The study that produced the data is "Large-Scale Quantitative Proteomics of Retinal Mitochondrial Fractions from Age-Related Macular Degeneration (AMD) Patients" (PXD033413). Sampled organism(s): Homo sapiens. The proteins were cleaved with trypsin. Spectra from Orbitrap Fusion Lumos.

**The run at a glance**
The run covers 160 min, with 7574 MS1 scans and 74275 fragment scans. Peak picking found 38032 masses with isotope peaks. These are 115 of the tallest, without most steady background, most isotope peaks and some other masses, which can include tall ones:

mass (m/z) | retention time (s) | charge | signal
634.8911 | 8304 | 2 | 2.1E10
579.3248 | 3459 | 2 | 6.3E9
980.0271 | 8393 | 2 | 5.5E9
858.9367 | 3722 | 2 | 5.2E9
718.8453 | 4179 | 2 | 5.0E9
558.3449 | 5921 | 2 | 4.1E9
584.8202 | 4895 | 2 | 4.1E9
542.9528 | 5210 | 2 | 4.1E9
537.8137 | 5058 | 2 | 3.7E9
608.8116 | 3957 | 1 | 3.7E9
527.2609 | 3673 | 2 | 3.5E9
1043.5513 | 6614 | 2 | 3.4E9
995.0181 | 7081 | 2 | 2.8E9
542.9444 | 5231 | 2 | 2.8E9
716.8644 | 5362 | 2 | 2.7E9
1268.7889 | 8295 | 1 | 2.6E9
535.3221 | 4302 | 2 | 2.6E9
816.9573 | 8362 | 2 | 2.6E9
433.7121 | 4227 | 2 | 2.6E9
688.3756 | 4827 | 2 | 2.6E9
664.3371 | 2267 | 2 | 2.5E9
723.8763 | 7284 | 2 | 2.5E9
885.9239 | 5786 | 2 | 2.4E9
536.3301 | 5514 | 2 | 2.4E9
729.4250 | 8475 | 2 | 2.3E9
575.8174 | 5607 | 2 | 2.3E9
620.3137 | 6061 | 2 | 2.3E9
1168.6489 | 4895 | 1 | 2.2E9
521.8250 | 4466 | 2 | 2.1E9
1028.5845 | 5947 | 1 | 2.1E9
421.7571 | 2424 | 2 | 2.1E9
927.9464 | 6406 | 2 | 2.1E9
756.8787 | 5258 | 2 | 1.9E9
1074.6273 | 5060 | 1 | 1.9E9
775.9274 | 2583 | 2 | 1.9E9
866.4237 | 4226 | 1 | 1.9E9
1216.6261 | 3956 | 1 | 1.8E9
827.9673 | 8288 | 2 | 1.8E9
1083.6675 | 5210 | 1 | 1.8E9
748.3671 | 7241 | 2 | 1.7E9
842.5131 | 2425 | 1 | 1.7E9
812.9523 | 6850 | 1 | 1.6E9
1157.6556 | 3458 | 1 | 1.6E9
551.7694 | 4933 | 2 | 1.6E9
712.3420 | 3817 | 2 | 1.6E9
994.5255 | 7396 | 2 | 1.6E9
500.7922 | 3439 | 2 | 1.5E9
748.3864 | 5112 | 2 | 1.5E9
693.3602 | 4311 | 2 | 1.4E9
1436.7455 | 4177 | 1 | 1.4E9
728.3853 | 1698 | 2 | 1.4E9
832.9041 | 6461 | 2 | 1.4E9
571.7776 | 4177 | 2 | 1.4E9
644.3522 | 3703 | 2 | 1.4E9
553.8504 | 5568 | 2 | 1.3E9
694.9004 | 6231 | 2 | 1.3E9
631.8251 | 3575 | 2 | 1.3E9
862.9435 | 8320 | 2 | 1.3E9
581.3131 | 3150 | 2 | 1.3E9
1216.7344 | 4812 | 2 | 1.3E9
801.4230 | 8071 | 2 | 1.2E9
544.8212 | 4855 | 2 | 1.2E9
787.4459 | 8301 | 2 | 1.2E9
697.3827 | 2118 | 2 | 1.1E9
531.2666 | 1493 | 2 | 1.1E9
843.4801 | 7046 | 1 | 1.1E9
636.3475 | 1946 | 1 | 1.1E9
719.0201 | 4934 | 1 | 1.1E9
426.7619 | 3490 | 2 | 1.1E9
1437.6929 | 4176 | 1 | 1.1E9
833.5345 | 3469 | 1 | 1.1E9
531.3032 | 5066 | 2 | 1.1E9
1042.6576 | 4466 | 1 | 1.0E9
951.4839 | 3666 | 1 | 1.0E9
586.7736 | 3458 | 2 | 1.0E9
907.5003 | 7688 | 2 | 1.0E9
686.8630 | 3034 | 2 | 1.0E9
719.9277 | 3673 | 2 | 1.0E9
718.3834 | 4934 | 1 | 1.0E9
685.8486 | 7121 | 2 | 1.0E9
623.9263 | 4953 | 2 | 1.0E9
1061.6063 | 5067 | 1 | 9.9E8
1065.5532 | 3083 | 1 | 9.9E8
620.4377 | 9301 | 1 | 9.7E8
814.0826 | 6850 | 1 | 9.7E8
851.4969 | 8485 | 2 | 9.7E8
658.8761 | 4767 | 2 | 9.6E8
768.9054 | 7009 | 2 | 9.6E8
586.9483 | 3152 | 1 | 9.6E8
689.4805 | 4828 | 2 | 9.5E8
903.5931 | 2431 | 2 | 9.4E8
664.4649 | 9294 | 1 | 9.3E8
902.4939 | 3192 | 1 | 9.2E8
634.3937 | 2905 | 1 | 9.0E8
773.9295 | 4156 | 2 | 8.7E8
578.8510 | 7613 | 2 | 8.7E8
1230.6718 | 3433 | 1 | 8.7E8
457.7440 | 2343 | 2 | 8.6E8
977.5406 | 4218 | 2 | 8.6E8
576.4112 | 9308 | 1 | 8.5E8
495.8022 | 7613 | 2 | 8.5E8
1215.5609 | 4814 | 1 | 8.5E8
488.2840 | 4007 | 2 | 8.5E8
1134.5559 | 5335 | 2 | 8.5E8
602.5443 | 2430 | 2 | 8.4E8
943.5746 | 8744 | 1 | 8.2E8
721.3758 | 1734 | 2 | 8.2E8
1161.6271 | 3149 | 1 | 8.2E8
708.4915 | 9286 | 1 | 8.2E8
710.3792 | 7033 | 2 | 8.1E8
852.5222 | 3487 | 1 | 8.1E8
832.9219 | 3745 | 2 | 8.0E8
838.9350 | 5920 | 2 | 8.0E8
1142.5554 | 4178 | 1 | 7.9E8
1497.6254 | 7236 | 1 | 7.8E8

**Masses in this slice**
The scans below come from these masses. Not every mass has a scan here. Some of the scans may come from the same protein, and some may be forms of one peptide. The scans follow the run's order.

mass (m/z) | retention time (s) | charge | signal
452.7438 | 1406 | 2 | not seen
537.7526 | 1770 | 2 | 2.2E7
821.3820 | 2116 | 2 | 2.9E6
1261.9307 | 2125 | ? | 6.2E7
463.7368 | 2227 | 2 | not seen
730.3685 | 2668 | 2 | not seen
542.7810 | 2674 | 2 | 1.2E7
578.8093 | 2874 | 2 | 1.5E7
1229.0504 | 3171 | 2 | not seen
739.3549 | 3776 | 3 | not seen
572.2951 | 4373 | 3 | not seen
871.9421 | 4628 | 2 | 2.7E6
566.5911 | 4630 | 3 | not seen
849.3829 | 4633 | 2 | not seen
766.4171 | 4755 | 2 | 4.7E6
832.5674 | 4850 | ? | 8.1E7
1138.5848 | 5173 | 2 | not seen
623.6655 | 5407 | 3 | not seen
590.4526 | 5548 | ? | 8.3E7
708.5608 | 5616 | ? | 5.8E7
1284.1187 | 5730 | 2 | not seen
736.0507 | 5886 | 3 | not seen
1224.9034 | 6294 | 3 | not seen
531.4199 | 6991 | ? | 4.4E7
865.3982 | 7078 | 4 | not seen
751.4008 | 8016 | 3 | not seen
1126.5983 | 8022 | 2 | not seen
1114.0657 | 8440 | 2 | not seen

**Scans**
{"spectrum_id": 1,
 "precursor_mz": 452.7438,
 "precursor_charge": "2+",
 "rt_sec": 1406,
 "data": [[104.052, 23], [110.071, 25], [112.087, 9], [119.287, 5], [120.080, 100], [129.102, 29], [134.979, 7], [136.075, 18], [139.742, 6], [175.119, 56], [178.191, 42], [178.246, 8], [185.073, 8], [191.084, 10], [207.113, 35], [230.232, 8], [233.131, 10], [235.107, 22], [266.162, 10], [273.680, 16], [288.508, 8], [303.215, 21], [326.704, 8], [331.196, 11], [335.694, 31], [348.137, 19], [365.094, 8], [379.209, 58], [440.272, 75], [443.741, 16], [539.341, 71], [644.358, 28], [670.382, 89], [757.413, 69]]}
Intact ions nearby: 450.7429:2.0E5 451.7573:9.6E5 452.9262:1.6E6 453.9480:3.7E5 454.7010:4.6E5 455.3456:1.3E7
Assignment: FSMVHKR, 99%
From: BOS complex subunit NCLN (NCLN, Q969V3)
Peaks accounted for: 104.052 [immonium M], 110.071 [immonium H], 112.087 [immonium R-NH3], 120.080 [immonium F], 175.119 [y1], 207.113 [a2], 235.107 [b2], 266.162 [internal-HK], 303.215 [y2], 335.694 [y5^2+], 348.137 [b3-H2O], 379.209 [y6^2+], 440.272 [y3], 443.741 [p-H2O^2+], 539.341 [y4], 670.382 [y5], 757.413 [y6]

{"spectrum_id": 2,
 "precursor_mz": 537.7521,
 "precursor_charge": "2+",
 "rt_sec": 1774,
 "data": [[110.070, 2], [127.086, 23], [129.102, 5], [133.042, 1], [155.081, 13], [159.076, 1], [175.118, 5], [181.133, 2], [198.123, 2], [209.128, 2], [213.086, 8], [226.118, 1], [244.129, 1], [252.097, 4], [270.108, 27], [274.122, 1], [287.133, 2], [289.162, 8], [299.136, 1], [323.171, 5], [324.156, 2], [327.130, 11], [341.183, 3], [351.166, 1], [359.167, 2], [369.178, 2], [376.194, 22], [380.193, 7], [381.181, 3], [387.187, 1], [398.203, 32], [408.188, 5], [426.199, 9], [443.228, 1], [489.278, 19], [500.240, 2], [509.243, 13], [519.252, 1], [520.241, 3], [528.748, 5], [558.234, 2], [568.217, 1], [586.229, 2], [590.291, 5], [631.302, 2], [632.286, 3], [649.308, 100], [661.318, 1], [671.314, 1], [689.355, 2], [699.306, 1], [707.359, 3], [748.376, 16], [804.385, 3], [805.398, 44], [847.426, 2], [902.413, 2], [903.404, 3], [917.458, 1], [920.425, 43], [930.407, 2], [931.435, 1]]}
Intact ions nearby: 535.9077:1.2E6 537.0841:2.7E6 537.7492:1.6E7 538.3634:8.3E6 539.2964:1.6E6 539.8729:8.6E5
Assignment: GPDGVC[Carbamidomethyl]LSGGR, 99%
From: Pre-B-cell leukemia transcription factor-interacting protein 1 (PBXIP1, Q96AQ6)
Peaks accounted for: 127.086 [a2], 133.042 [immonium C(cam)], 155.081 [b2], 175.118 [y1], 213.086 [internal-PD], 252.097 [b3-H2O], 270.108 [b3], 274.122 [internal-C[Carbamidomethyl]L], 289.162 [y3], 299.136 [a4], 327.130 [b4], 359.167 [y4-NH3], 369.178 [internal-PDGV], 376.194 [y4], 398.203 [a5], 408.188 [b5-H2O], 426.199 [b5], 489.278 [y5], 500.240 [y10-H2O^2+], 509.243 [y10^2+], 528.748 [p-H2O^2+], 558.234 [a6], 568.217 [b6-H2O], 586.229 [b6], 631.302 [y6-H2O], 632.286 [y6-NH3], 649.308 [y6], 671.314 [a7], 699.306 [b7], 748.376 [y7], 805.398 [y8], 902.413 [y9-H2O], 903.404 [y9-NH3], 920.425 [y9]

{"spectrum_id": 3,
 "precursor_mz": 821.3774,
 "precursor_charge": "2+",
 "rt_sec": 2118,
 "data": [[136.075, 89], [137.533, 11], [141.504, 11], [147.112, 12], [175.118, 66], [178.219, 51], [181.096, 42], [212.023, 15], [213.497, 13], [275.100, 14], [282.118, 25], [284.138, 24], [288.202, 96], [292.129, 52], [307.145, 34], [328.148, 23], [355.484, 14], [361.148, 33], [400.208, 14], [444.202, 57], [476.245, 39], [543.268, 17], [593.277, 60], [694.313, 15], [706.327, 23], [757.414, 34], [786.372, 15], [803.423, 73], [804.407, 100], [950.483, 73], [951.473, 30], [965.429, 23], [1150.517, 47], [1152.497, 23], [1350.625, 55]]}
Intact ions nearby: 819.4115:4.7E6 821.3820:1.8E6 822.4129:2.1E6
Assignment: YQSLGQC[Carbamidomethyl]VYVHC[Carbamidomethyl]K, 99%
From: Phosphatidylglycerophosphatase and protein-tyrosine phosphatase 1 (PTPMT1, Q8WUK0)
Peaks accounted for: 136.075 [immonium Y], 147.112 [y1], 275.100 [b2-NH3], 292.129 [b2], 307.145 [y2], 361.148 [b3-H2O], 444.202 [y3], 543.268 [y4], 706.327 [y5], 965.429 [y7], 1150.517 [y9], 1350.625 [y11]

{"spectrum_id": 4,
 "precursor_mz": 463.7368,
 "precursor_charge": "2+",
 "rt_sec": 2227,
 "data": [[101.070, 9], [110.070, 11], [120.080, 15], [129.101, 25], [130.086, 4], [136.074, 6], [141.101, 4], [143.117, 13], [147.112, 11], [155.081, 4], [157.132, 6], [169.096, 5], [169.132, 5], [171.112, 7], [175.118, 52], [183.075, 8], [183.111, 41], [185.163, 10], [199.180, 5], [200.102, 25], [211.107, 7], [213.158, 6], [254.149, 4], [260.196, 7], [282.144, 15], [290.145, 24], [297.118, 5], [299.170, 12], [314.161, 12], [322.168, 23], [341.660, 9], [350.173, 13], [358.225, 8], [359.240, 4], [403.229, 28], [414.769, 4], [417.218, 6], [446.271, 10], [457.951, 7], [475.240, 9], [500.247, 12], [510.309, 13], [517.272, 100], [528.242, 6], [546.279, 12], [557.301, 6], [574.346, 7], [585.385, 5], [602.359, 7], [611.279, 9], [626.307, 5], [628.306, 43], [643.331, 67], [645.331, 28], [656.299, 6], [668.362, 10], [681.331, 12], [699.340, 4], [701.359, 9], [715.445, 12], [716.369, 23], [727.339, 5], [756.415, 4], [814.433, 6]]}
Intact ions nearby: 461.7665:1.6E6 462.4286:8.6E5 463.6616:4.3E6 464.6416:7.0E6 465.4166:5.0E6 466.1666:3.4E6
Assignment: [Gln->pyro-Glu]-QVAQNLDR, 99%
From: Delta-1-pyrroline-5-carboxylate dehydrogenase, mitochondrial (ALDH4A1, P30038)
Peaks accounted for: 101.070 [immonium Q], 143.117 [internal-VA-CO], 171.112 [internal-VA], 175.118 [y1], 183.111 [a2], 200.102 [internal-AQ], 211.107 [b2], 254.149 [a3], 282.144 [b3], 290.145 [y2], 299.170 [internal-VAQ], 314.161 [y5-H2O^2+], 350.173 [y6-NH3^2+], 403.229 [y3], 500.247 [y4-NH3], 517.272 [y4], 628.306 [y5-NH3], 645.331 [y5], 699.340 [y6-NH3], 716.369 [y6]

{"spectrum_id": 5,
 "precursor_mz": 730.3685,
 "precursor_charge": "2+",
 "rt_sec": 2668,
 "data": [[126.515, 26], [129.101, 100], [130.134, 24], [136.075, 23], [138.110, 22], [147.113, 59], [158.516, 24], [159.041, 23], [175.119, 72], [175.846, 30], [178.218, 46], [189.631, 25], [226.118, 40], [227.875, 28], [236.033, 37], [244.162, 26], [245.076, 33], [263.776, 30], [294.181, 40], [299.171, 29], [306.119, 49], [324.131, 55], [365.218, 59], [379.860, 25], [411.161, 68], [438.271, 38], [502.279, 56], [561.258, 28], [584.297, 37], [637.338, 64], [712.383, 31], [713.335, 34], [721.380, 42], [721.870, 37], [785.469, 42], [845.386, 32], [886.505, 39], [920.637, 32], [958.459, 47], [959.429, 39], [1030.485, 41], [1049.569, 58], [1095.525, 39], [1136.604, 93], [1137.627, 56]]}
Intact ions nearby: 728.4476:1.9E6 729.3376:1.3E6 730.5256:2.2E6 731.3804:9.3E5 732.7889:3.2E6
Assignment: GEHSYTGIIHAFK, 99%
From: Solute carrier family 25 member 16 (SLC25A16, P16260)
Peaks accounted for: 129.101 [y1-H2O], 136.075 [immonium Y], 147.113 [y1], 294.181 [y2], 306.119 [b3-H2O], 324.131 [b3], 365.218 [y3], 411.161 [b4], 502.279 [y4], 637.338 [y11^2+], 721.870 [p-NH3^2+], 785.469 [y7], 845.386 [b8], 886.505 [y8], 958.459 [b9], 1049.569 [y9], 1095.525 [b10], 1136.604 [y10]

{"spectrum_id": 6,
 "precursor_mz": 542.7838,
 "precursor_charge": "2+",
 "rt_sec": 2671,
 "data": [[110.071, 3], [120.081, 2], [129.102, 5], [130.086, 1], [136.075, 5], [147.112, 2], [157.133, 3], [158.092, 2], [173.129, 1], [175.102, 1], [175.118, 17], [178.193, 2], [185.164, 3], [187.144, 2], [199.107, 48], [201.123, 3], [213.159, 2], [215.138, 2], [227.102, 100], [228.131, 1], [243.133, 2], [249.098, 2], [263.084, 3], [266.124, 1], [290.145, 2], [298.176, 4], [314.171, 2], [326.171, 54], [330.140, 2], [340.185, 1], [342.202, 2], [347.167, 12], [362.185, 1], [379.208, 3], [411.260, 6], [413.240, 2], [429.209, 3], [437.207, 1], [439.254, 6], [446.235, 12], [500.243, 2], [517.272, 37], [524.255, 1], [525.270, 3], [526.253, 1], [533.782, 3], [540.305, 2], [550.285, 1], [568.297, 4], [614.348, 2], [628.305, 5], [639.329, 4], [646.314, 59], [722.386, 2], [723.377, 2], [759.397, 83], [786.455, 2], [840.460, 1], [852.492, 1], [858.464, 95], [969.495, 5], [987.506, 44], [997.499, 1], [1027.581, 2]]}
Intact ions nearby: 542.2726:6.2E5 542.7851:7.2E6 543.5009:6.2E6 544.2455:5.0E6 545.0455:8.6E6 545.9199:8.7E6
Assignment: PEVLEAVGDR, 99%
From: Pre-B-cell leukemia transcription factor-interacting protein 1 (PBXIP1, Q96AQ6)
Peaks accounted for: 158.092 [y1-NH3], 175.118 [y1], 185.164 [internal-VL-CO], 199.107 [a2], 213.159 [internal-VL], 215.138 [internal-LE-CO], 227.102 [b2], 243.133 [internal-LE], 290.145 [y2], 298.176 [a3], 314.171 [internal-LEA], 326.171 [b3], 330.140 [y3-NH3], 342.202 [internal-EVL], 347.167 [y3], 411.260 [a4], 413.240 [internal-VLEA], 429.209 [y4-NH3], 439.254 [b4], 446.235 [y4], 500.243 [y5-NH3], 517.272 [y5], 533.782 [p-H2O^2+], 540.305 [a5], 550.285 [b5-H2O], 568.297 [b5], 628.305 [y6-H2O], 639.329 [b6], 646.314 [y6], 759.397 [y7], 840.460 [y8-H2O], 858.464 [y8], 969.495 [y9-H2O], 987.506 [y9]

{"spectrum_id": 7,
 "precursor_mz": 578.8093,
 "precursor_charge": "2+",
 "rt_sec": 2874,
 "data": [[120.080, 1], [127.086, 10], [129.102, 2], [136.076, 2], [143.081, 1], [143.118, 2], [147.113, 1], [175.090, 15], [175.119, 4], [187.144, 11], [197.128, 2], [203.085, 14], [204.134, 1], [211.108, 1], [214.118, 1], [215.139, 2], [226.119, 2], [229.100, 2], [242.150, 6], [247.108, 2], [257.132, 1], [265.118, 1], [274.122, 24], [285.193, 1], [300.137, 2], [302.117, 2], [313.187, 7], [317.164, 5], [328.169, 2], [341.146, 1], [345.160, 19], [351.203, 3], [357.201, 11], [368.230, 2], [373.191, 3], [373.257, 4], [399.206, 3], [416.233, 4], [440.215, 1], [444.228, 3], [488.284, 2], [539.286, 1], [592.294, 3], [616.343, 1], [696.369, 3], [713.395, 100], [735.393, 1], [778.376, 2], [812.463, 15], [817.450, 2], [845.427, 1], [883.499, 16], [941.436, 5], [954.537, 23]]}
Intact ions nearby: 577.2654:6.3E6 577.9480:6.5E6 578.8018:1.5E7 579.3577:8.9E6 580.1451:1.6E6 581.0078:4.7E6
Assignment: AMAAVPQDVVR, 99%
From: BOS complex subunit NCLN (NCLN, Q969V3)
Peaks accounted for: 143.081 [internal-AA], 175.090 [a2], 175.119 [y1], 197.128 [internal-VP], 203.085 [b2], 226.119 [internal-PQ], 242.150 [internal-AAV], 274.122 [b3], 317.164 [a4], 341.146 [internal-PQD], 345.160 [b4], 357.201 [y6^2+], 373.191 [internal-MAAV], 373.257 [y3], 416.233 [a5], 440.215 [internal-VPQD], 444.228 [b5], 488.284 [y4], 539.286 [internal-PQDVV], 616.343 [y5], 696.369 [y6-NH3], 713.395 [y6], 812.463 [y7], 883.499 [y8], 954.537 [y9]

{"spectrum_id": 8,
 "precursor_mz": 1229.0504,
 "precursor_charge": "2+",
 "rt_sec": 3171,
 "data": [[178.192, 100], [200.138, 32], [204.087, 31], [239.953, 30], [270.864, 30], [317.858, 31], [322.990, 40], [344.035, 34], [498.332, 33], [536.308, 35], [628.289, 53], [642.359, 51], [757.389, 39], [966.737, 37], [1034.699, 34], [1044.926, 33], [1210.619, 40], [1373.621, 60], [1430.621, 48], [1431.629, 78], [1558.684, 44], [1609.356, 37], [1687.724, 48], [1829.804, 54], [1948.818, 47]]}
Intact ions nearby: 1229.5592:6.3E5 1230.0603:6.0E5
Assignment: NLEEAAAAEQGGGC[Carbamidomethyl]DQVDSSPVPR, 90%
From: Inner nuclear membrane protein Man1 (LEMD3, Q9Y2U8)
Peaks accounted for: 200.138 [a2], 628.289 [b6], 642.359 [y6], 757.389 [y7], 1373.621 [y13], 1430.621 [y14], 1431.629 [y14 13C], 1558.684 [y15], 1687.724 [y16], 1829.804 [y18]

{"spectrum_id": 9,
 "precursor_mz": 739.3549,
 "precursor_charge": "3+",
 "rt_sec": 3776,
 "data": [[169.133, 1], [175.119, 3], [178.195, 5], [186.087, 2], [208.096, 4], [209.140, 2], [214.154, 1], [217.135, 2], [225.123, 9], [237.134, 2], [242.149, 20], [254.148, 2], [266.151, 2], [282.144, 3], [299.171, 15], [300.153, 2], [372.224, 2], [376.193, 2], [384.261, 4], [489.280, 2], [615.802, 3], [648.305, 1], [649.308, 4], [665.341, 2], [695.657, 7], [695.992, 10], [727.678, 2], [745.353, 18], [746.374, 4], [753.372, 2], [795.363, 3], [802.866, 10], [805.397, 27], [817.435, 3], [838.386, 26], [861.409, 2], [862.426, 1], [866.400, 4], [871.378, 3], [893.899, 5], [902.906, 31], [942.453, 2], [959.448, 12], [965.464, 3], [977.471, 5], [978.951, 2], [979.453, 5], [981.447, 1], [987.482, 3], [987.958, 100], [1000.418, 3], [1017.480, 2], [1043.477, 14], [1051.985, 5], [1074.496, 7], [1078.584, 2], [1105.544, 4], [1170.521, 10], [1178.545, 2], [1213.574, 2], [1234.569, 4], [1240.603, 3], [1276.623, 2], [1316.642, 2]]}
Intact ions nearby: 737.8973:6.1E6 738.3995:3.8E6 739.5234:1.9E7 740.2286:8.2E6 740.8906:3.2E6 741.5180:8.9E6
Against scan 2, the neutral mass is about 1141.55 Da heavier. Recurring here: scan 2's y1, y4, y5, y6 and y8.
Assignment: LQGLEADC[Carbamidomethyl]VRGPDGVC[Carbamidomethyl]LSGGR, 99%
From: Pre-B-cell leukemia transcription factor-interacting protein 1 (PBXIP1, Q96AQ6)
Peaks accounted for: 175.119 [y1], 186.087 [internal-QG], 214.154 [a2], 225.123 [b2-NH3], 242.149 [b2], 282.144 [b3-NH3], 299.171 [b3], 300.153 [internal-GLE], 376.193 [y4], 489.280 [y5], 615.802 [y12^2+], 649.308 [y6], 665.341 [y13^2+], 745.353 [y14^2+], 802.866 [y15^2+], 805.397 [y8], 838.386 [y16^2+], 893.899 [y17-H2O^2+], 902.906 [y17^2+], 959.448 [y18^2+], 978.951 [y19-H2O^2+], 979.453 [y19-NH3^2+], 987.958 [y19^2+], 1017.480 [y10], 1043.477 [y20-NH3^2+], 1051.985 [y20^2+], 1074.496 [y11], 1213.574 [y12-NH3]

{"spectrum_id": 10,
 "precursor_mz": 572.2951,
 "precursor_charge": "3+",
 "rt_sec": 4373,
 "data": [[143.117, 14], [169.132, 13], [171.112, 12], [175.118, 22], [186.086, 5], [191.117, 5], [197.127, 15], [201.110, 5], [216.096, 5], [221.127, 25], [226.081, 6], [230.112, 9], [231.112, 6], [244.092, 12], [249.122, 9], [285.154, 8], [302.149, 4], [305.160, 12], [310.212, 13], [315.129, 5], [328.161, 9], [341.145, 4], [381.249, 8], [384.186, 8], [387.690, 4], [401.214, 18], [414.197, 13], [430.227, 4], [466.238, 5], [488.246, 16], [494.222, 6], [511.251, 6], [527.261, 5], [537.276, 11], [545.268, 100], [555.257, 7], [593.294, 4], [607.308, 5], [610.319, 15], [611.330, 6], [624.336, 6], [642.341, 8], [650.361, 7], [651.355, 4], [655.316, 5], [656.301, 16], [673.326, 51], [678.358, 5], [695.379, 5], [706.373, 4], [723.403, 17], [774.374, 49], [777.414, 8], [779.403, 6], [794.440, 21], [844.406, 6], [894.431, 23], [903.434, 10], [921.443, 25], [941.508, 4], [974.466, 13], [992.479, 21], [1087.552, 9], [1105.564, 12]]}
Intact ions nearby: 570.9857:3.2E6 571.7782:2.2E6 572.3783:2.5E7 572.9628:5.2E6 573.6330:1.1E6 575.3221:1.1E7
Assignment: VANEPVLAFTQGSPER, 99%
From: Delta-1-pyrroline-5-carboxylate dehydrogenase, mitochondrial (ALDH4A1, P30038)
Peaks accounted for: 143.117 [a2], 169.132 [internal-PV-CO], 171.112 [b2], 175.118 [y1], 186.086 [internal-AN], 197.127 [internal-PV], 201.110 [y3^2+], 216.096 [internal-NE-CO], 221.127 [internal-FT-CO], 226.081 [internal-NE-H2O], 230.112 [internal-TQ], 231.112 [internal-FT-H2O], 244.092 [internal-NE], 249.122 [internal-FT], 285.154 [b3], 310.212 [internal-PVL], 315.129 [internal-ANE], 328.161 [y6-H2O^2+], 341.145 [internal-NEP], 381.249 [internal-PVLA], 384.186 [y3-NH3], 387.690 [y7^2+], 401.214 [y3], 414.197 [b4], 488.246 [y4], 494.222 [b5-NH3], 511.251 [b5], 527.261 [y5-H2O], 545.268 [y5], 593.294 [b6-NH3], 610.319 [b6], 642.341 [y12-H2O^2+], 655.316 [y6-H2O], 656.301 [y6-NH3], 673.326 [y6], 706.373 [b7-NH3], 723.403 [b7], 774.374 [y7], 777.414 [b8-NH3], 794.440 [b8], 903.434 [y8-H2O], 921.443 [y8], 941.508 [b9], 974.466 [y9-H2O], 992.479 [y9], 1087.552 [y10-H2O], 1105.564 [y10]

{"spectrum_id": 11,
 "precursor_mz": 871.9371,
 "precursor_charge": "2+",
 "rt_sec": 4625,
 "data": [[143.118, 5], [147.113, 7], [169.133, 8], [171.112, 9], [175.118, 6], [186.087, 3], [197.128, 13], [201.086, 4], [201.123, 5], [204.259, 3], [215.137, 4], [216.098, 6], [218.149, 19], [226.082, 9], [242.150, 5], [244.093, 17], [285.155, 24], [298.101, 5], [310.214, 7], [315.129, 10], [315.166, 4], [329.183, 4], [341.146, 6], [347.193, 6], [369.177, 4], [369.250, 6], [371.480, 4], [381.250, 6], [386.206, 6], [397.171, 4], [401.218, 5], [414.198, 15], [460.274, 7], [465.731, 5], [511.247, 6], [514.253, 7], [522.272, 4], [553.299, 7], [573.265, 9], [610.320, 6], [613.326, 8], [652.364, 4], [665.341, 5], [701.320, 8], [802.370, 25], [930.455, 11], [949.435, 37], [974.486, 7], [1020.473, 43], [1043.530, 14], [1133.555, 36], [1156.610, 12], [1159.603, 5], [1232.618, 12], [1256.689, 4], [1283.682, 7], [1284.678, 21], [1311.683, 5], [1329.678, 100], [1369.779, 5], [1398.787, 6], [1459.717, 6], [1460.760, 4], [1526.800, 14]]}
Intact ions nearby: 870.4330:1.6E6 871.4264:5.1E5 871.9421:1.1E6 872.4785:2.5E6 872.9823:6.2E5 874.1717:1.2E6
Relative to scan 10, the neutral mass is about 28.00 Da heavier. Shared peaks include that scan's b2, b3, b4, b5, b6, y1 and y3. Moved by the same mass: scan 10's y5 to 573.265, y6 to 701.320, y7 to 802.370, y8 to 949.435, y9 to 1020.473.
Assignment: VANEPVLAFTQGS[Formyl]PER, 85%; none of these, 15%
From: Delta-1-pyrroline-5-carboxylate dehydrogenase, mitochondrial (ALDH4A1, P30038)
Peaks accounted for: 143.118 [a2], 169.133 [internal-PV-CO], 171.112 [b2], 175.118 [y1], 186.087 [internal-AN], 197.128 [internal-PV], 216.098 [internal-NE-CO], 226.082 [internal-NE-H2O], 244.093 [internal-NE], 285.155 [b3], 310.214 [internal-PVL], 315.129 [internal-ANE], 341.146 [internal-NEP], 381.250 [internal-PVLA], 397.171 [b4-NH3], 401.218 [y3], 414.198 [b4], 511.247 [b5], 573.265 [y5], 610.320 [b6], 665.341 [y12^2+], 701.320 [y6], 802.370 [y7], 949.435 [y8], 1020.473 [y9], 1133.555 [y10], 1232.618 [y11], 1311.683 [y12-H2O], 1329.678 [y12]

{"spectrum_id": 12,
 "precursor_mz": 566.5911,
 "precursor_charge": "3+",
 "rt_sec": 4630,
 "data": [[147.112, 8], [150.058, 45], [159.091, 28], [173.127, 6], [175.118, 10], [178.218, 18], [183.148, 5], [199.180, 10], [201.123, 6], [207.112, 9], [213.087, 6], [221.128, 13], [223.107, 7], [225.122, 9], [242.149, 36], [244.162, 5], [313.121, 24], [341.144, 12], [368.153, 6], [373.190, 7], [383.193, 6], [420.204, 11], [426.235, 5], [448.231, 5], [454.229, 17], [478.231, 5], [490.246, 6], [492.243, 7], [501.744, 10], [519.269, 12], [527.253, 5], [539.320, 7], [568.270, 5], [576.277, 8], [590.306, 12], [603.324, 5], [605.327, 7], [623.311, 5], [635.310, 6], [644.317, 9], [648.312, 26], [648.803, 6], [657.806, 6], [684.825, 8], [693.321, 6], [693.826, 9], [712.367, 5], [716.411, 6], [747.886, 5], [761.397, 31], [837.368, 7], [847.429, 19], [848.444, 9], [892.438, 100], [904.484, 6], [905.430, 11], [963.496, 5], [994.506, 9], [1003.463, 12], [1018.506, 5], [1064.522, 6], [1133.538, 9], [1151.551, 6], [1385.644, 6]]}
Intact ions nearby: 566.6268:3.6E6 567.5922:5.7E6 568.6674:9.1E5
Assignment: ETHKPLGDWSYAYM, 85%; none of these, 15%
From: Delta-1-pyrroline-5-carboxylate dehydrogenase, mitochondrial (ALDH4A1, P30038)
Peaks accounted for: 150.058 [y1], 159.091 [immonium W], 213.087 [b2-H2O], 313.121 [y2], 368.153 [b3], 383.193 [internal-PLGD], 576.277 [b10^2+], 648.803 [b11-H2O^2+], 657.806 [b11^2+], 684.825 [b12-NH3^2+], 693.321 [b12^2+], 693.826 [b12^2+ 13C], 1064.522 [b9], 1133.538 [b10-H2O], 1151.551 [b10], 1385.644 [b12]

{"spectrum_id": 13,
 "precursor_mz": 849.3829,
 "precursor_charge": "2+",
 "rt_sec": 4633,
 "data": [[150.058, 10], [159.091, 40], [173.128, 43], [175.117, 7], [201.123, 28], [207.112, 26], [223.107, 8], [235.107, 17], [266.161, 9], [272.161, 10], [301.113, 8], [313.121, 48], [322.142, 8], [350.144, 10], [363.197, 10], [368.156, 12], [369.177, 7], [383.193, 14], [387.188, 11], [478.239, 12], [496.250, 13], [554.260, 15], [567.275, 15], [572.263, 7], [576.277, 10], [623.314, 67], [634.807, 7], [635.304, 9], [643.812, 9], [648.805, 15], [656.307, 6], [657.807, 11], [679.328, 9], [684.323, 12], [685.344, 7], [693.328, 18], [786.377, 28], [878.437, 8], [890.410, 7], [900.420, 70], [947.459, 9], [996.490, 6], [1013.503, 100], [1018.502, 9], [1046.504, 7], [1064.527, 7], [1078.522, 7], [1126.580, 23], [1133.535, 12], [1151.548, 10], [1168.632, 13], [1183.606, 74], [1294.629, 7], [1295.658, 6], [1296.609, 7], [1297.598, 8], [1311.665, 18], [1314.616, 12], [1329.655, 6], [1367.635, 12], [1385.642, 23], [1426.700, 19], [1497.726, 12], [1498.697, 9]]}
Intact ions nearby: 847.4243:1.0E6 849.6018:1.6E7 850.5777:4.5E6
The same neutral mass as scan 12, at another charge and at about the same time. Shared peaks include that scan's b3, b10, b10^2+, b11^2+, b12, b12^2+, y1 and y2.
Assignment: ETHKPLGDWSYAYM, 99%
From: Delta-1-pyrroline-5-carboxylate dehydrogenase, mitochondrial (ALDH4A1, P30038)
Peaks accounted for: 150.058 [y1], 159.091 [immonium W], 313.121 [y2], 322.142 [internal-SYA], 350.144 [b3-H2O], 368.156 [b3], 383.193 [internal-PLGD], 478.239 [b4-H2O], 496.250 [b4], 567.275 [b10-H2O^2+], 576.277 [b10^2+], 648.805 [b11-H2O^2+], 656.307 [internal-PLGDWS], 657.807 [b11^2+], 684.323 [b12-H2O^2+], 693.328 [b12^2+], 878.437 [b8], 1046.504 [b9-H2O], 1133.535 [b10-H2O], 1151.548 [b10], 1296.609 [b11-H2O], 1314.616 [b11], 1367.635 [b12-H2O], 1385.642 [b12]

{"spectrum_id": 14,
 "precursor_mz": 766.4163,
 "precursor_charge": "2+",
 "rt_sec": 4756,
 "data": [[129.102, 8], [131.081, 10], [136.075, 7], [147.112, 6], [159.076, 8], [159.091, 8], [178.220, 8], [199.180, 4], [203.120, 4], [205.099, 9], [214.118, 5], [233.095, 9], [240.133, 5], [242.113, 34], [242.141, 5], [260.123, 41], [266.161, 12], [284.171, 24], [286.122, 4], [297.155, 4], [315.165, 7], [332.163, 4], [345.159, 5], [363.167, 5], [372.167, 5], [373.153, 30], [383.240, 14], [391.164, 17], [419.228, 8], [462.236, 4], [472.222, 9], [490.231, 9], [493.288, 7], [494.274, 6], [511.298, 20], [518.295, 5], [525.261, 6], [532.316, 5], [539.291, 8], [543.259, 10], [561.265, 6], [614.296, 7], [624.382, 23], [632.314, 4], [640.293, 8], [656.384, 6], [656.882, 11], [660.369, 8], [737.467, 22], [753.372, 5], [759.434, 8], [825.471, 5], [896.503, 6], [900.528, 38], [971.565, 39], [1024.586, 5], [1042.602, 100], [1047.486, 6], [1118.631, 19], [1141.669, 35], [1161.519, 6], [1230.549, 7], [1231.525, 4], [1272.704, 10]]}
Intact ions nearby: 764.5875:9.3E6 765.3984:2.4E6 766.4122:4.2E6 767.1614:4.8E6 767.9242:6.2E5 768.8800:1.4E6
Assignment: SATMVAAYLIQVHK, 99%
From: Phosphatidylglycerophosphatase and protein-tyrosine phosphatase 1 (PTPMT1, Q8WUK0)
Peaks accounted for: 129.102 [y1-H2O], 131.081 [a2], 136.075 [immonium Y], 147.112 [y1], 159.076 [b2], 205.099 [internal-TM-CO], 233.095 [internal-TM], 242.113 [b3-H2O], 260.123 [b3], 266.161 [y2-H2O], 284.171 [y2], 332.163 [internal-TMV], 363.167 [a4], 373.153 [b4-H2O], 383.240 [y3], 391.164 [b4], 419.228 [internal-AAYL], 462.236 [a5], 472.222 [b5-H2O], 490.231 [b5], 493.288 [y4-H2O], 494.274 [y4-NH3], 511.298 [y4], 518.295 [internal-YLIQ], 543.259 [b6-H2O], 561.265 [b6], 614.296 [b7-H2O], 624.382 [y5], 737.467 [y6], 900.528 [y7], 971.565 [y8], 1042.602 [y9], 1141.669 [y10], 1272.704 [y11]

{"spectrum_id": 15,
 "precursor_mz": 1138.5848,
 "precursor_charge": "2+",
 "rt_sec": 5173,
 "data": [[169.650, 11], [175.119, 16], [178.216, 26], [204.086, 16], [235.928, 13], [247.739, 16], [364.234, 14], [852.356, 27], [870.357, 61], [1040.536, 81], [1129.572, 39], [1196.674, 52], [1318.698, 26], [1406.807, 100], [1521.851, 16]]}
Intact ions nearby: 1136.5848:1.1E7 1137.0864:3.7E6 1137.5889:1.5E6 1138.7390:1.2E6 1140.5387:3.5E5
Assignment: EGTKDSHDPLPSWAELLRPK, 60%; none of these, 40%
From: Pre-B-cell leukemia transcription factor-interacting protein 1 (PBXIP1, Q96AQ6), if the peptide is right
Peaks accounted for: 852.356 [b8-H2O], 870.357 [b8], 1129.572 [p-H2O^2+], 1196.674 [y10], 1406.807 [y12], 1521.851 [y13]

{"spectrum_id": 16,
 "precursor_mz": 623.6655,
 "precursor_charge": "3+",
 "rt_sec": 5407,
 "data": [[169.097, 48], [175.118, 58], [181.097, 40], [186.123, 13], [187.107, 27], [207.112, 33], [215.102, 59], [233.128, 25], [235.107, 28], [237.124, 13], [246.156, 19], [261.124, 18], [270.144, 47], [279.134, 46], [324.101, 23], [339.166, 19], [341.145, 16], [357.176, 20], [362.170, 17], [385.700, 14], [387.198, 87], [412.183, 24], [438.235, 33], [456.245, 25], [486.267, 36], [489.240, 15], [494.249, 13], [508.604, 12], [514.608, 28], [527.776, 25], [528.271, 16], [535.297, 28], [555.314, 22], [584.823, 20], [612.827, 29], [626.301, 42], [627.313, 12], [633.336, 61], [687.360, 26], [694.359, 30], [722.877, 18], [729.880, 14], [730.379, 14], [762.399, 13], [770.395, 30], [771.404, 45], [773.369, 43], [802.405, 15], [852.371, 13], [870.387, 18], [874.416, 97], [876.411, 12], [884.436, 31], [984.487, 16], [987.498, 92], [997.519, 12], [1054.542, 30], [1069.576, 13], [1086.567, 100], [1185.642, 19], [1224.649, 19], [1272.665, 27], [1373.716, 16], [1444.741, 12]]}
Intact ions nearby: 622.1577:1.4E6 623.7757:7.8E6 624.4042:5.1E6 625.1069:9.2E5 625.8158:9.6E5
Assignment: VDLPATSVVITFHNEAR, 99%
From: Polypeptide N-acetylgalactosaminyltransferase 2 (GALNT2, Q10471)
Peaks accounted for: 175.118 [y1], 187.107 [a2], 215.102 [b2], 246.156 [y2], 270.144 [internal-PAT], 357.176 [internal-PATS], 456.245 [internal-PATSV], 489.240 [y4], 494.249 [y8^2+], 514.608 [y14^3+], 555.314 [internal-PATSVV], 626.301 [y5], 687.360 [y12^2+], 722.877 [y13^2+], 762.399 [y14-H2O^2+], 771.404 [y14^2+], 773.369 [y6], 874.416 [y7], 987.498 [y8], 1086.567 [y9], 1185.642 [y10], 1272.665 [y11], 1373.716 [y12], 1444.741 [y13]
Apparently also in the isolation window: YC[Carbamidomethyl]GKPYTYAYGLGLNHFVPDR/4 at m/z 623.55, with 324.101 [b2], 387.198 [y3], 486.267 [y4], 633.336 [y5], 770.395 [y6], 884.436 [y7], 997.519 [y8], 1054.542 [y9], 1224.649 [y11]

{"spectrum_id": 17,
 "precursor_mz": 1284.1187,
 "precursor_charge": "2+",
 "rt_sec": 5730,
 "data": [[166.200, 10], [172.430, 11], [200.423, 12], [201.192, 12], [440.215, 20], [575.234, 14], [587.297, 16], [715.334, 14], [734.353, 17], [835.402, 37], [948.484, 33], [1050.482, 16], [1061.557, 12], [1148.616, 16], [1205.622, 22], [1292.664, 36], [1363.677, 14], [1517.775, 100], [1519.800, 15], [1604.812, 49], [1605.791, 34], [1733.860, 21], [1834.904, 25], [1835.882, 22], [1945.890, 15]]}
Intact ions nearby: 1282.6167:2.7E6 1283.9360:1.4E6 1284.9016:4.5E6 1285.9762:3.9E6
Assignment: GEGTLFQTESPQSGSILTEETEVK, 90%
From: Pre-B-cell leukemia transcription factor-interacting protein 1 (PBXIP1, Q96AQ6)
Peaks accounted for: 440.215 [b5-H2O], 587.297 [y5-H2O], 715.334 [b7-H2O], 734.353 [y6], 835.402 [y7], 948.484 [y8], 1050.482 [b10], 1061.557 [y9], 1148.616 [y10], 1205.622 [y11], 1292.664 [y12], 1517.775 [y14], 1604.812 [y15], 1733.860 [y16], 1834.904 [y17], 1945.890 [b19-NH3]

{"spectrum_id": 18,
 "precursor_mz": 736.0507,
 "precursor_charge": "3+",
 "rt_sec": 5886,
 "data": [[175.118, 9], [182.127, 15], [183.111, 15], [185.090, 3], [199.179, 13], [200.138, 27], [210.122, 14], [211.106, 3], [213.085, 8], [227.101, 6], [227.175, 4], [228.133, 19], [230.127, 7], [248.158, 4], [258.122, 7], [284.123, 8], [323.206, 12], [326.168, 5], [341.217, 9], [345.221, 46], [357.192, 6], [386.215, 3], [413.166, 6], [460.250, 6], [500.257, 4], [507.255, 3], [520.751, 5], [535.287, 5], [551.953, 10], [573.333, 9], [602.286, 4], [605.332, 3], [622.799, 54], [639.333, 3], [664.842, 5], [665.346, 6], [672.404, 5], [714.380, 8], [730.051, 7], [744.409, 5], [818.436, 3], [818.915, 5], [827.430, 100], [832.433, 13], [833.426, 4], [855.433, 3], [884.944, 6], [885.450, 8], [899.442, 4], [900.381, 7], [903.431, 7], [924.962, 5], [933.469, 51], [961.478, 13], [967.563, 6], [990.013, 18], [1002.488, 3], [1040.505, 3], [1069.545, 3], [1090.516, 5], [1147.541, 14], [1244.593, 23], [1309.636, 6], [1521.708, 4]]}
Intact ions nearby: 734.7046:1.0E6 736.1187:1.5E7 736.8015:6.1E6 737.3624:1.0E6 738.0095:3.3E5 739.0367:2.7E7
Assignment: QVLPDPEVLEAVGDRQDGLR, 99%
From: Pre-B-cell leukemia transcription factor-interacting protein 1 (PBXIP1, Q96AQ6)
Peaks accounted for: 175.118 [y1], 185.090 [internal-PD-CO], 200.138 [a2], 210.122 [b2-H2O], 211.106 [b2-NH3], 213.085 [internal-PD], 227.101 [internal-PE], 228.133 [b2], 323.206 [b3-H2O], 326.168 [internal-LPD], 341.217 [b3], 345.221 [y3], 460.250 [y4], 535.287 [b5-H2O], 639.333 [internal-PEVLEA], 664.842 [y12^2+], 665.346 [y12^2+ 13C], 714.380 [y13^2+], 730.051 [p-H2O^3+], 744.409 [y6], 818.436 [y15-H2O^2+], 818.915 [y15-NH3^2+], 827.430 [y15^2+], 884.944 [y16^2+], 885.450 [y16^2+ 13C], 899.442 [y8-NH3], 924.962 [y17-NH3^2+], 933.469 [y17^2+], 990.013 [y18^2+], 1069.545 [y10-NH3]

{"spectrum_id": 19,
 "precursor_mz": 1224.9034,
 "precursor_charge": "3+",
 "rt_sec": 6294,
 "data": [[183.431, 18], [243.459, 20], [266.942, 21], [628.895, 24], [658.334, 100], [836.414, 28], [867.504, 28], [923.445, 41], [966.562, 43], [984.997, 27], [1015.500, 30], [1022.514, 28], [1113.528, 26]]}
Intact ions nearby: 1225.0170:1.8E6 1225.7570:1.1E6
Assignment: GRMEAIPC[Carbamidomethyl]VVGDEEVWTSDVQYQVSPFNHGHK selected as M+1, 60%; none of these, 40%
From: Delta-1-pyrroline-5-carboxylate dehydrogenase, mitochondrial (ALDH4A1, P30038), if the peptide is right
Peaks accounted for: 658.334 [b6], 836.414 [y7], 923.445 [y8], 1022.514 [y9]

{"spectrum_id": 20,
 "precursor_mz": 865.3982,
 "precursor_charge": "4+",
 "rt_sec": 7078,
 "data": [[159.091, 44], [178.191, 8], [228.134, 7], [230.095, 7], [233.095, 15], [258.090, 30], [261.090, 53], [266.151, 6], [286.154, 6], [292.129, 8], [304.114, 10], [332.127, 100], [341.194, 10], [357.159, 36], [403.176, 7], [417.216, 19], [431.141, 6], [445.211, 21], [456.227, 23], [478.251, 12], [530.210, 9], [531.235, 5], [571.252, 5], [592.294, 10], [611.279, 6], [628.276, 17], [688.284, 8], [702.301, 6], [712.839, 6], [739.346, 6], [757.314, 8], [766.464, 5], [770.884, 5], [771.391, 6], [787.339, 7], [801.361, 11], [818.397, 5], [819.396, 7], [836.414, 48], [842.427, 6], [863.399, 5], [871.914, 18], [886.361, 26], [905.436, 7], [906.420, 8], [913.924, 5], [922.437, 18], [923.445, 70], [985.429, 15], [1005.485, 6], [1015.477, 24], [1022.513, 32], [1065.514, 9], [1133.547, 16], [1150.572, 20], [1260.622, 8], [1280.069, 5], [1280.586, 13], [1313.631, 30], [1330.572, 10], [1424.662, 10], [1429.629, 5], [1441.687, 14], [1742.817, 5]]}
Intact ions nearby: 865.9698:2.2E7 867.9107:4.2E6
Assignment: MEAIPC[Carbamidomethyl]VVGDEEVWTSDVQYQVSPFNHGHK, 99%
From: Delta-1-pyrroline-5-carboxylate dehydrogenase, mitochondrial (ALDH4A1, P30038)
Peaks accounted for: 159.091 [immonium W], 228.134 [internal-VQ], 230.095 [internal-PC[Carbamidomethyl]-CO], 233.095 [a2], 258.090 [internal-PC[Carbamidomethyl]], 261.090 [b2], 286.154 [internal-VW], 292.129 [internal-QY], 304.114 [internal-TSD], 332.127 [b3], 341.194 [y3], 357.159 [internal-PC[Carbamidomethyl]V], 417.216 [a4], 431.141 [internal-GDEE], 445.211 [b4], 456.227 [internal-PC[Carbamidomethyl]VV], 478.251 [y4], 592.294 [y5], 628.276 [internal-PC[Carbamidomethyl]VVGD], 712.839 [y12-NH3^2+], 770.884 [y13^2+], 771.391 [y13^2+ 13C], 801.361 [b7], 836.414 [y7], 863.399 [y15-NH3^2+], 871.914 [y15^2+], 905.436 [y8-H2O], 906.420 [y8-NH3], 913.924 [y16-NH3^2+], 922.437 [y16^2+], 923.445 [y8], 1005.485 [y9-NH3], 1015.477 [y17^2+], 1022.513 [y9], 1133.547 [y10-NH3], 1150.572 [y10], 1280.069 [y22^2+], 1313.631 [y11], 1330.572 [b12], 1424.662 [y12-NH3], 1429.629 [b13], 1441.687 [y12], 1742.817 [y15]

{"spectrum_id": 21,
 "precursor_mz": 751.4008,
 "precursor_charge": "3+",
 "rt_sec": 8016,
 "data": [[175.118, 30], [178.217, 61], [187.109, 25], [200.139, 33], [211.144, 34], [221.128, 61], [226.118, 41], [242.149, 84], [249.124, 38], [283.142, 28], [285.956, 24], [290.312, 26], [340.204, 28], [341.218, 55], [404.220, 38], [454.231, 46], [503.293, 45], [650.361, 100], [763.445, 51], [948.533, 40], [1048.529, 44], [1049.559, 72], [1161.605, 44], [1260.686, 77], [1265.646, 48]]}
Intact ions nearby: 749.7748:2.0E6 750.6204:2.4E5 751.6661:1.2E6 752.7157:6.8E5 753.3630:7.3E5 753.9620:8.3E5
Assignment: TFSTVLPQIDTTGQLFVQTR, 90%
From: Acyl-CoA dehydrogenase family member 11 (ACAD11, Q709F0)
Peaks accounted for: 175.118 [y1], 211.144 [internal-LP], 221.128 [a2], 226.118 [internal-PQ], 242.149 [internal-QI], 249.124 [b2], 404.220 [y3], 454.231 [internal-PQID], 503.293 [y4], 650.361 [y5], 763.445 [y6], 948.533 [y8], 1265.646 [y11]

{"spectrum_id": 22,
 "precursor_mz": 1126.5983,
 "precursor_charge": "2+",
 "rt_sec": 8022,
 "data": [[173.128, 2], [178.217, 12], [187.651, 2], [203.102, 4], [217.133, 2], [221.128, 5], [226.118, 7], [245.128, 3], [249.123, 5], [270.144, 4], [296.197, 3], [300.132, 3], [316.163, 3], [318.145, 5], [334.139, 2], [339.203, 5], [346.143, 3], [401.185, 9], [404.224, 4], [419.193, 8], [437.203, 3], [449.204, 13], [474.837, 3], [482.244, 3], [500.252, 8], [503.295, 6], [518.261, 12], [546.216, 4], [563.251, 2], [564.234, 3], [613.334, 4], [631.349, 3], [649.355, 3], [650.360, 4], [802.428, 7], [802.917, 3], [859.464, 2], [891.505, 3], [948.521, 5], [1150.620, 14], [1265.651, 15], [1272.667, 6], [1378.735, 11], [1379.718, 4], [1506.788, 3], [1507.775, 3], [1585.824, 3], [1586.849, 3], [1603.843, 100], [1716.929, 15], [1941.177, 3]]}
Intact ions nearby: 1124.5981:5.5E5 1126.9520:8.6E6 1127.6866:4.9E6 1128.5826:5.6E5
Same neutral mass as scan 21, in a different charge state and at about the same time. The peaks in common include that scan's b2, y3, y4, y5, y8 and y11.
Assignment: TFSTVLPQIDTTGQLFVQTR, 99%
From: Acyl-CoA dehydrogenase family member 11 (ACAD11, Q709F0)
Peaks accounted for: 203.102 [internal-TT], 221.128 [a2], 226.118 [internal-PQ], 249.123 [b2], 318.145 [b3-H2O], 339.203 [internal-LPQ], 404.224 [y3], 419.193 [b4-H2O], 437.203 [b4], 503.295 [y4], 518.261 [b5-H2O], 631.349 [b6-H2O], 649.355 [b6], 650.360 [y5], 802.428 [y14^2+], 891.505 [y7], 948.521 [y8], 1150.620 [y10], 1265.651 [y11], 1378.735 [y12], 1506.788 [y13], 1585.824 [b15-NH3], 1603.843 [y14], 1716.929 [y15]

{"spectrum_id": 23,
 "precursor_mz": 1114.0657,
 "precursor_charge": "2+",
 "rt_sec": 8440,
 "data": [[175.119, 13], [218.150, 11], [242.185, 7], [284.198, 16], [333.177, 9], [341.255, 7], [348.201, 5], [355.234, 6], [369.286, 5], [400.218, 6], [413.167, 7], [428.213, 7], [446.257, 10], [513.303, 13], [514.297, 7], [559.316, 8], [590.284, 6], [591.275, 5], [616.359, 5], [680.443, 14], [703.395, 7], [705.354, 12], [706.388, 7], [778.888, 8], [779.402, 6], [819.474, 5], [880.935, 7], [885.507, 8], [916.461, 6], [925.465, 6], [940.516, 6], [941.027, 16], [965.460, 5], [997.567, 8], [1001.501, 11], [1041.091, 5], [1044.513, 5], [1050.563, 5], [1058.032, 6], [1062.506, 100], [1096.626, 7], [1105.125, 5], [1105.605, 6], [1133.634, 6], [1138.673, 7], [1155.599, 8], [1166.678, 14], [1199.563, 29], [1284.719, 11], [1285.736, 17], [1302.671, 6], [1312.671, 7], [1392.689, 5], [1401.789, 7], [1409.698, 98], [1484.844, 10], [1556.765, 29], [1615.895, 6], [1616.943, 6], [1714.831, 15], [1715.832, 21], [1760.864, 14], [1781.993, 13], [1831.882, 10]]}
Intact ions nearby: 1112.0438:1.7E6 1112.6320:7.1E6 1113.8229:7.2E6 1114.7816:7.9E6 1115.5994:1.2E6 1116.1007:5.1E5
Assignment: IKVGDPAEDFGTFFSAVIDAK, 90%
From: Delta-1-pyrroline-5-carboxylate dehydrogenase, mitochondrial (ALDH4A1, P30038)
Peaks accounted for: 218.150 [y2], 242.185 [b2], 333.177 [y3], 341.255 [b3], 446.257 [y4], 513.303 [b5], 616.359 [y6], 703.395 [y7], 925.465 [b9], 1155.599 [y11], 1302.671 [y12], 1714.831 [y16], 1715.832 [y16 13C]
Apparently also in the isolation window: LLGLAGFFPLHPMMITNAER/2 at m/z 1114.59, with 175.119 [y1], 284.198 [b3], 590.284 [y5], 819.474 [b8], 965.460 [y8], 1062.506 [y9], 1166.678 [b11], 1199.563 [y10], 1409.698 [y12], 1556.765 [y13], 1760.864 [y15]

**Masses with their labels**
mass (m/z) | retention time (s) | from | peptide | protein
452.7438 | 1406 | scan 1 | FSMVHKR | NCLN
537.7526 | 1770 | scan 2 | GPDGVC[Carbamidomethyl]LSGGR | PBXIP1
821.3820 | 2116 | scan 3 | YQSLGQC[Carbamidomethyl]VYVHC[Carbamidomethyl]K | PTPMT1
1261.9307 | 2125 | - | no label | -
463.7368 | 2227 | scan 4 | [Gln->pyro-Glu]-QVAQNLDR | ALDH4A1
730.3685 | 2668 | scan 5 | GEHSYTGIIHAFK | SLC25A16
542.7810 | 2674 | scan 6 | PEVLEAVGDR | PBXIP1
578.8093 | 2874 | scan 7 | AMAAVPQDVVR | NCLN
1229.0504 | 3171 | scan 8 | NLEEAAAAEQGGGC[Carbamidomethyl]DQVDSSPVPR | LEMD3
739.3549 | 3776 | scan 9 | LQGLEADC[Carbamidomethyl]VRGPDGVC[Carbamidomethyl]LSGGR | PBXIP1
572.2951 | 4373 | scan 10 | VANEPVLAFTQGSPER | ALDH4A1
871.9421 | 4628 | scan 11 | VANEPVLAFTQGS[Formyl]PER | ALDH4A1
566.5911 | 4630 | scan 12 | ETHKPLGDWSYAYM | ALDH4A1
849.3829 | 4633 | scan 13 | ETHKPLGDWSYAYM | ALDH4A1
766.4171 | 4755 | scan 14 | SATMVAAYLIQVHK | PTPMT1
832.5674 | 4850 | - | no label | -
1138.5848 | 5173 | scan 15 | EGTKDSHDPLPSWAELLRPK (uncertain) | PBXIP1, if the peptide is right
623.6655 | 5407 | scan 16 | VDLPATSVVITFHNEAR | GALNT2
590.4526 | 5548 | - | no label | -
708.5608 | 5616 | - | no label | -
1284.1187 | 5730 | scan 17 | GEGTLFQTESPQSGSILTEETEVK | PBXIP1
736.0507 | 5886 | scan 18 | QVLPDPEVLEAVGDRQDGLR | PBXIP1
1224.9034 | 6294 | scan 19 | GRMEAIPC[Carbamidomethyl]VVGDEEVWTSDVQYQVSPFNHGHK selected as M+1 (uncertain) | ALDH4A1, if the peptide is right
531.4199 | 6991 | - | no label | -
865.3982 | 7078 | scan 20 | MEAIPC[Carbamidomethyl]VVGDEEVWTSDVQYQVSPFNHGHK | ALDH4A1
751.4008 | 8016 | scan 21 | TFSTVLPQIDTTGQLFVQTR | ACAD11
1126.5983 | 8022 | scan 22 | TFSTVLPQIDTTGQLFVQTR | ACAD11
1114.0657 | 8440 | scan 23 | IKVGDPAEDFGTFFSAVIDAK | ALDH4A1

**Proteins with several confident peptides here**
- Scans 1 and 7: 2 peptides of BOS complex subunit NCLN (NCLN, Q969V3). These scans cover residues 115-125 and 354-360 of its 563 residues.
- Scans 2, 6, 9, 17 and 18: 5 peptides of Pre-B-cell leukemia transcription factor-interacting protein 1 (PBXIP1, Q96AQ6). These scans cover residues 58-81, 231-250 and 338-358 of its 731 residues. Scan 15 may belong here too.
- Scans 3 and 14: 2 peptides of Phosphatidylglycerophosphatase and protein-tyrosine phosphatase 1 (PTPMT1, Q8WUK0). These scans cover residues 121-133 and 139-152 of its 201 residues.
- Scans 4, 10, 11, 12, 13, 20 and 23: 5 peptides of Delta-1-pyrroline-5-carboxylate dehydrogenase, mitochondrial (ALDH4A1, P30038). These scans cover residues 32-47, 61-90, 297-304, 375-395 and 549-562 of its 563 residues. Scan 19 may belong here too.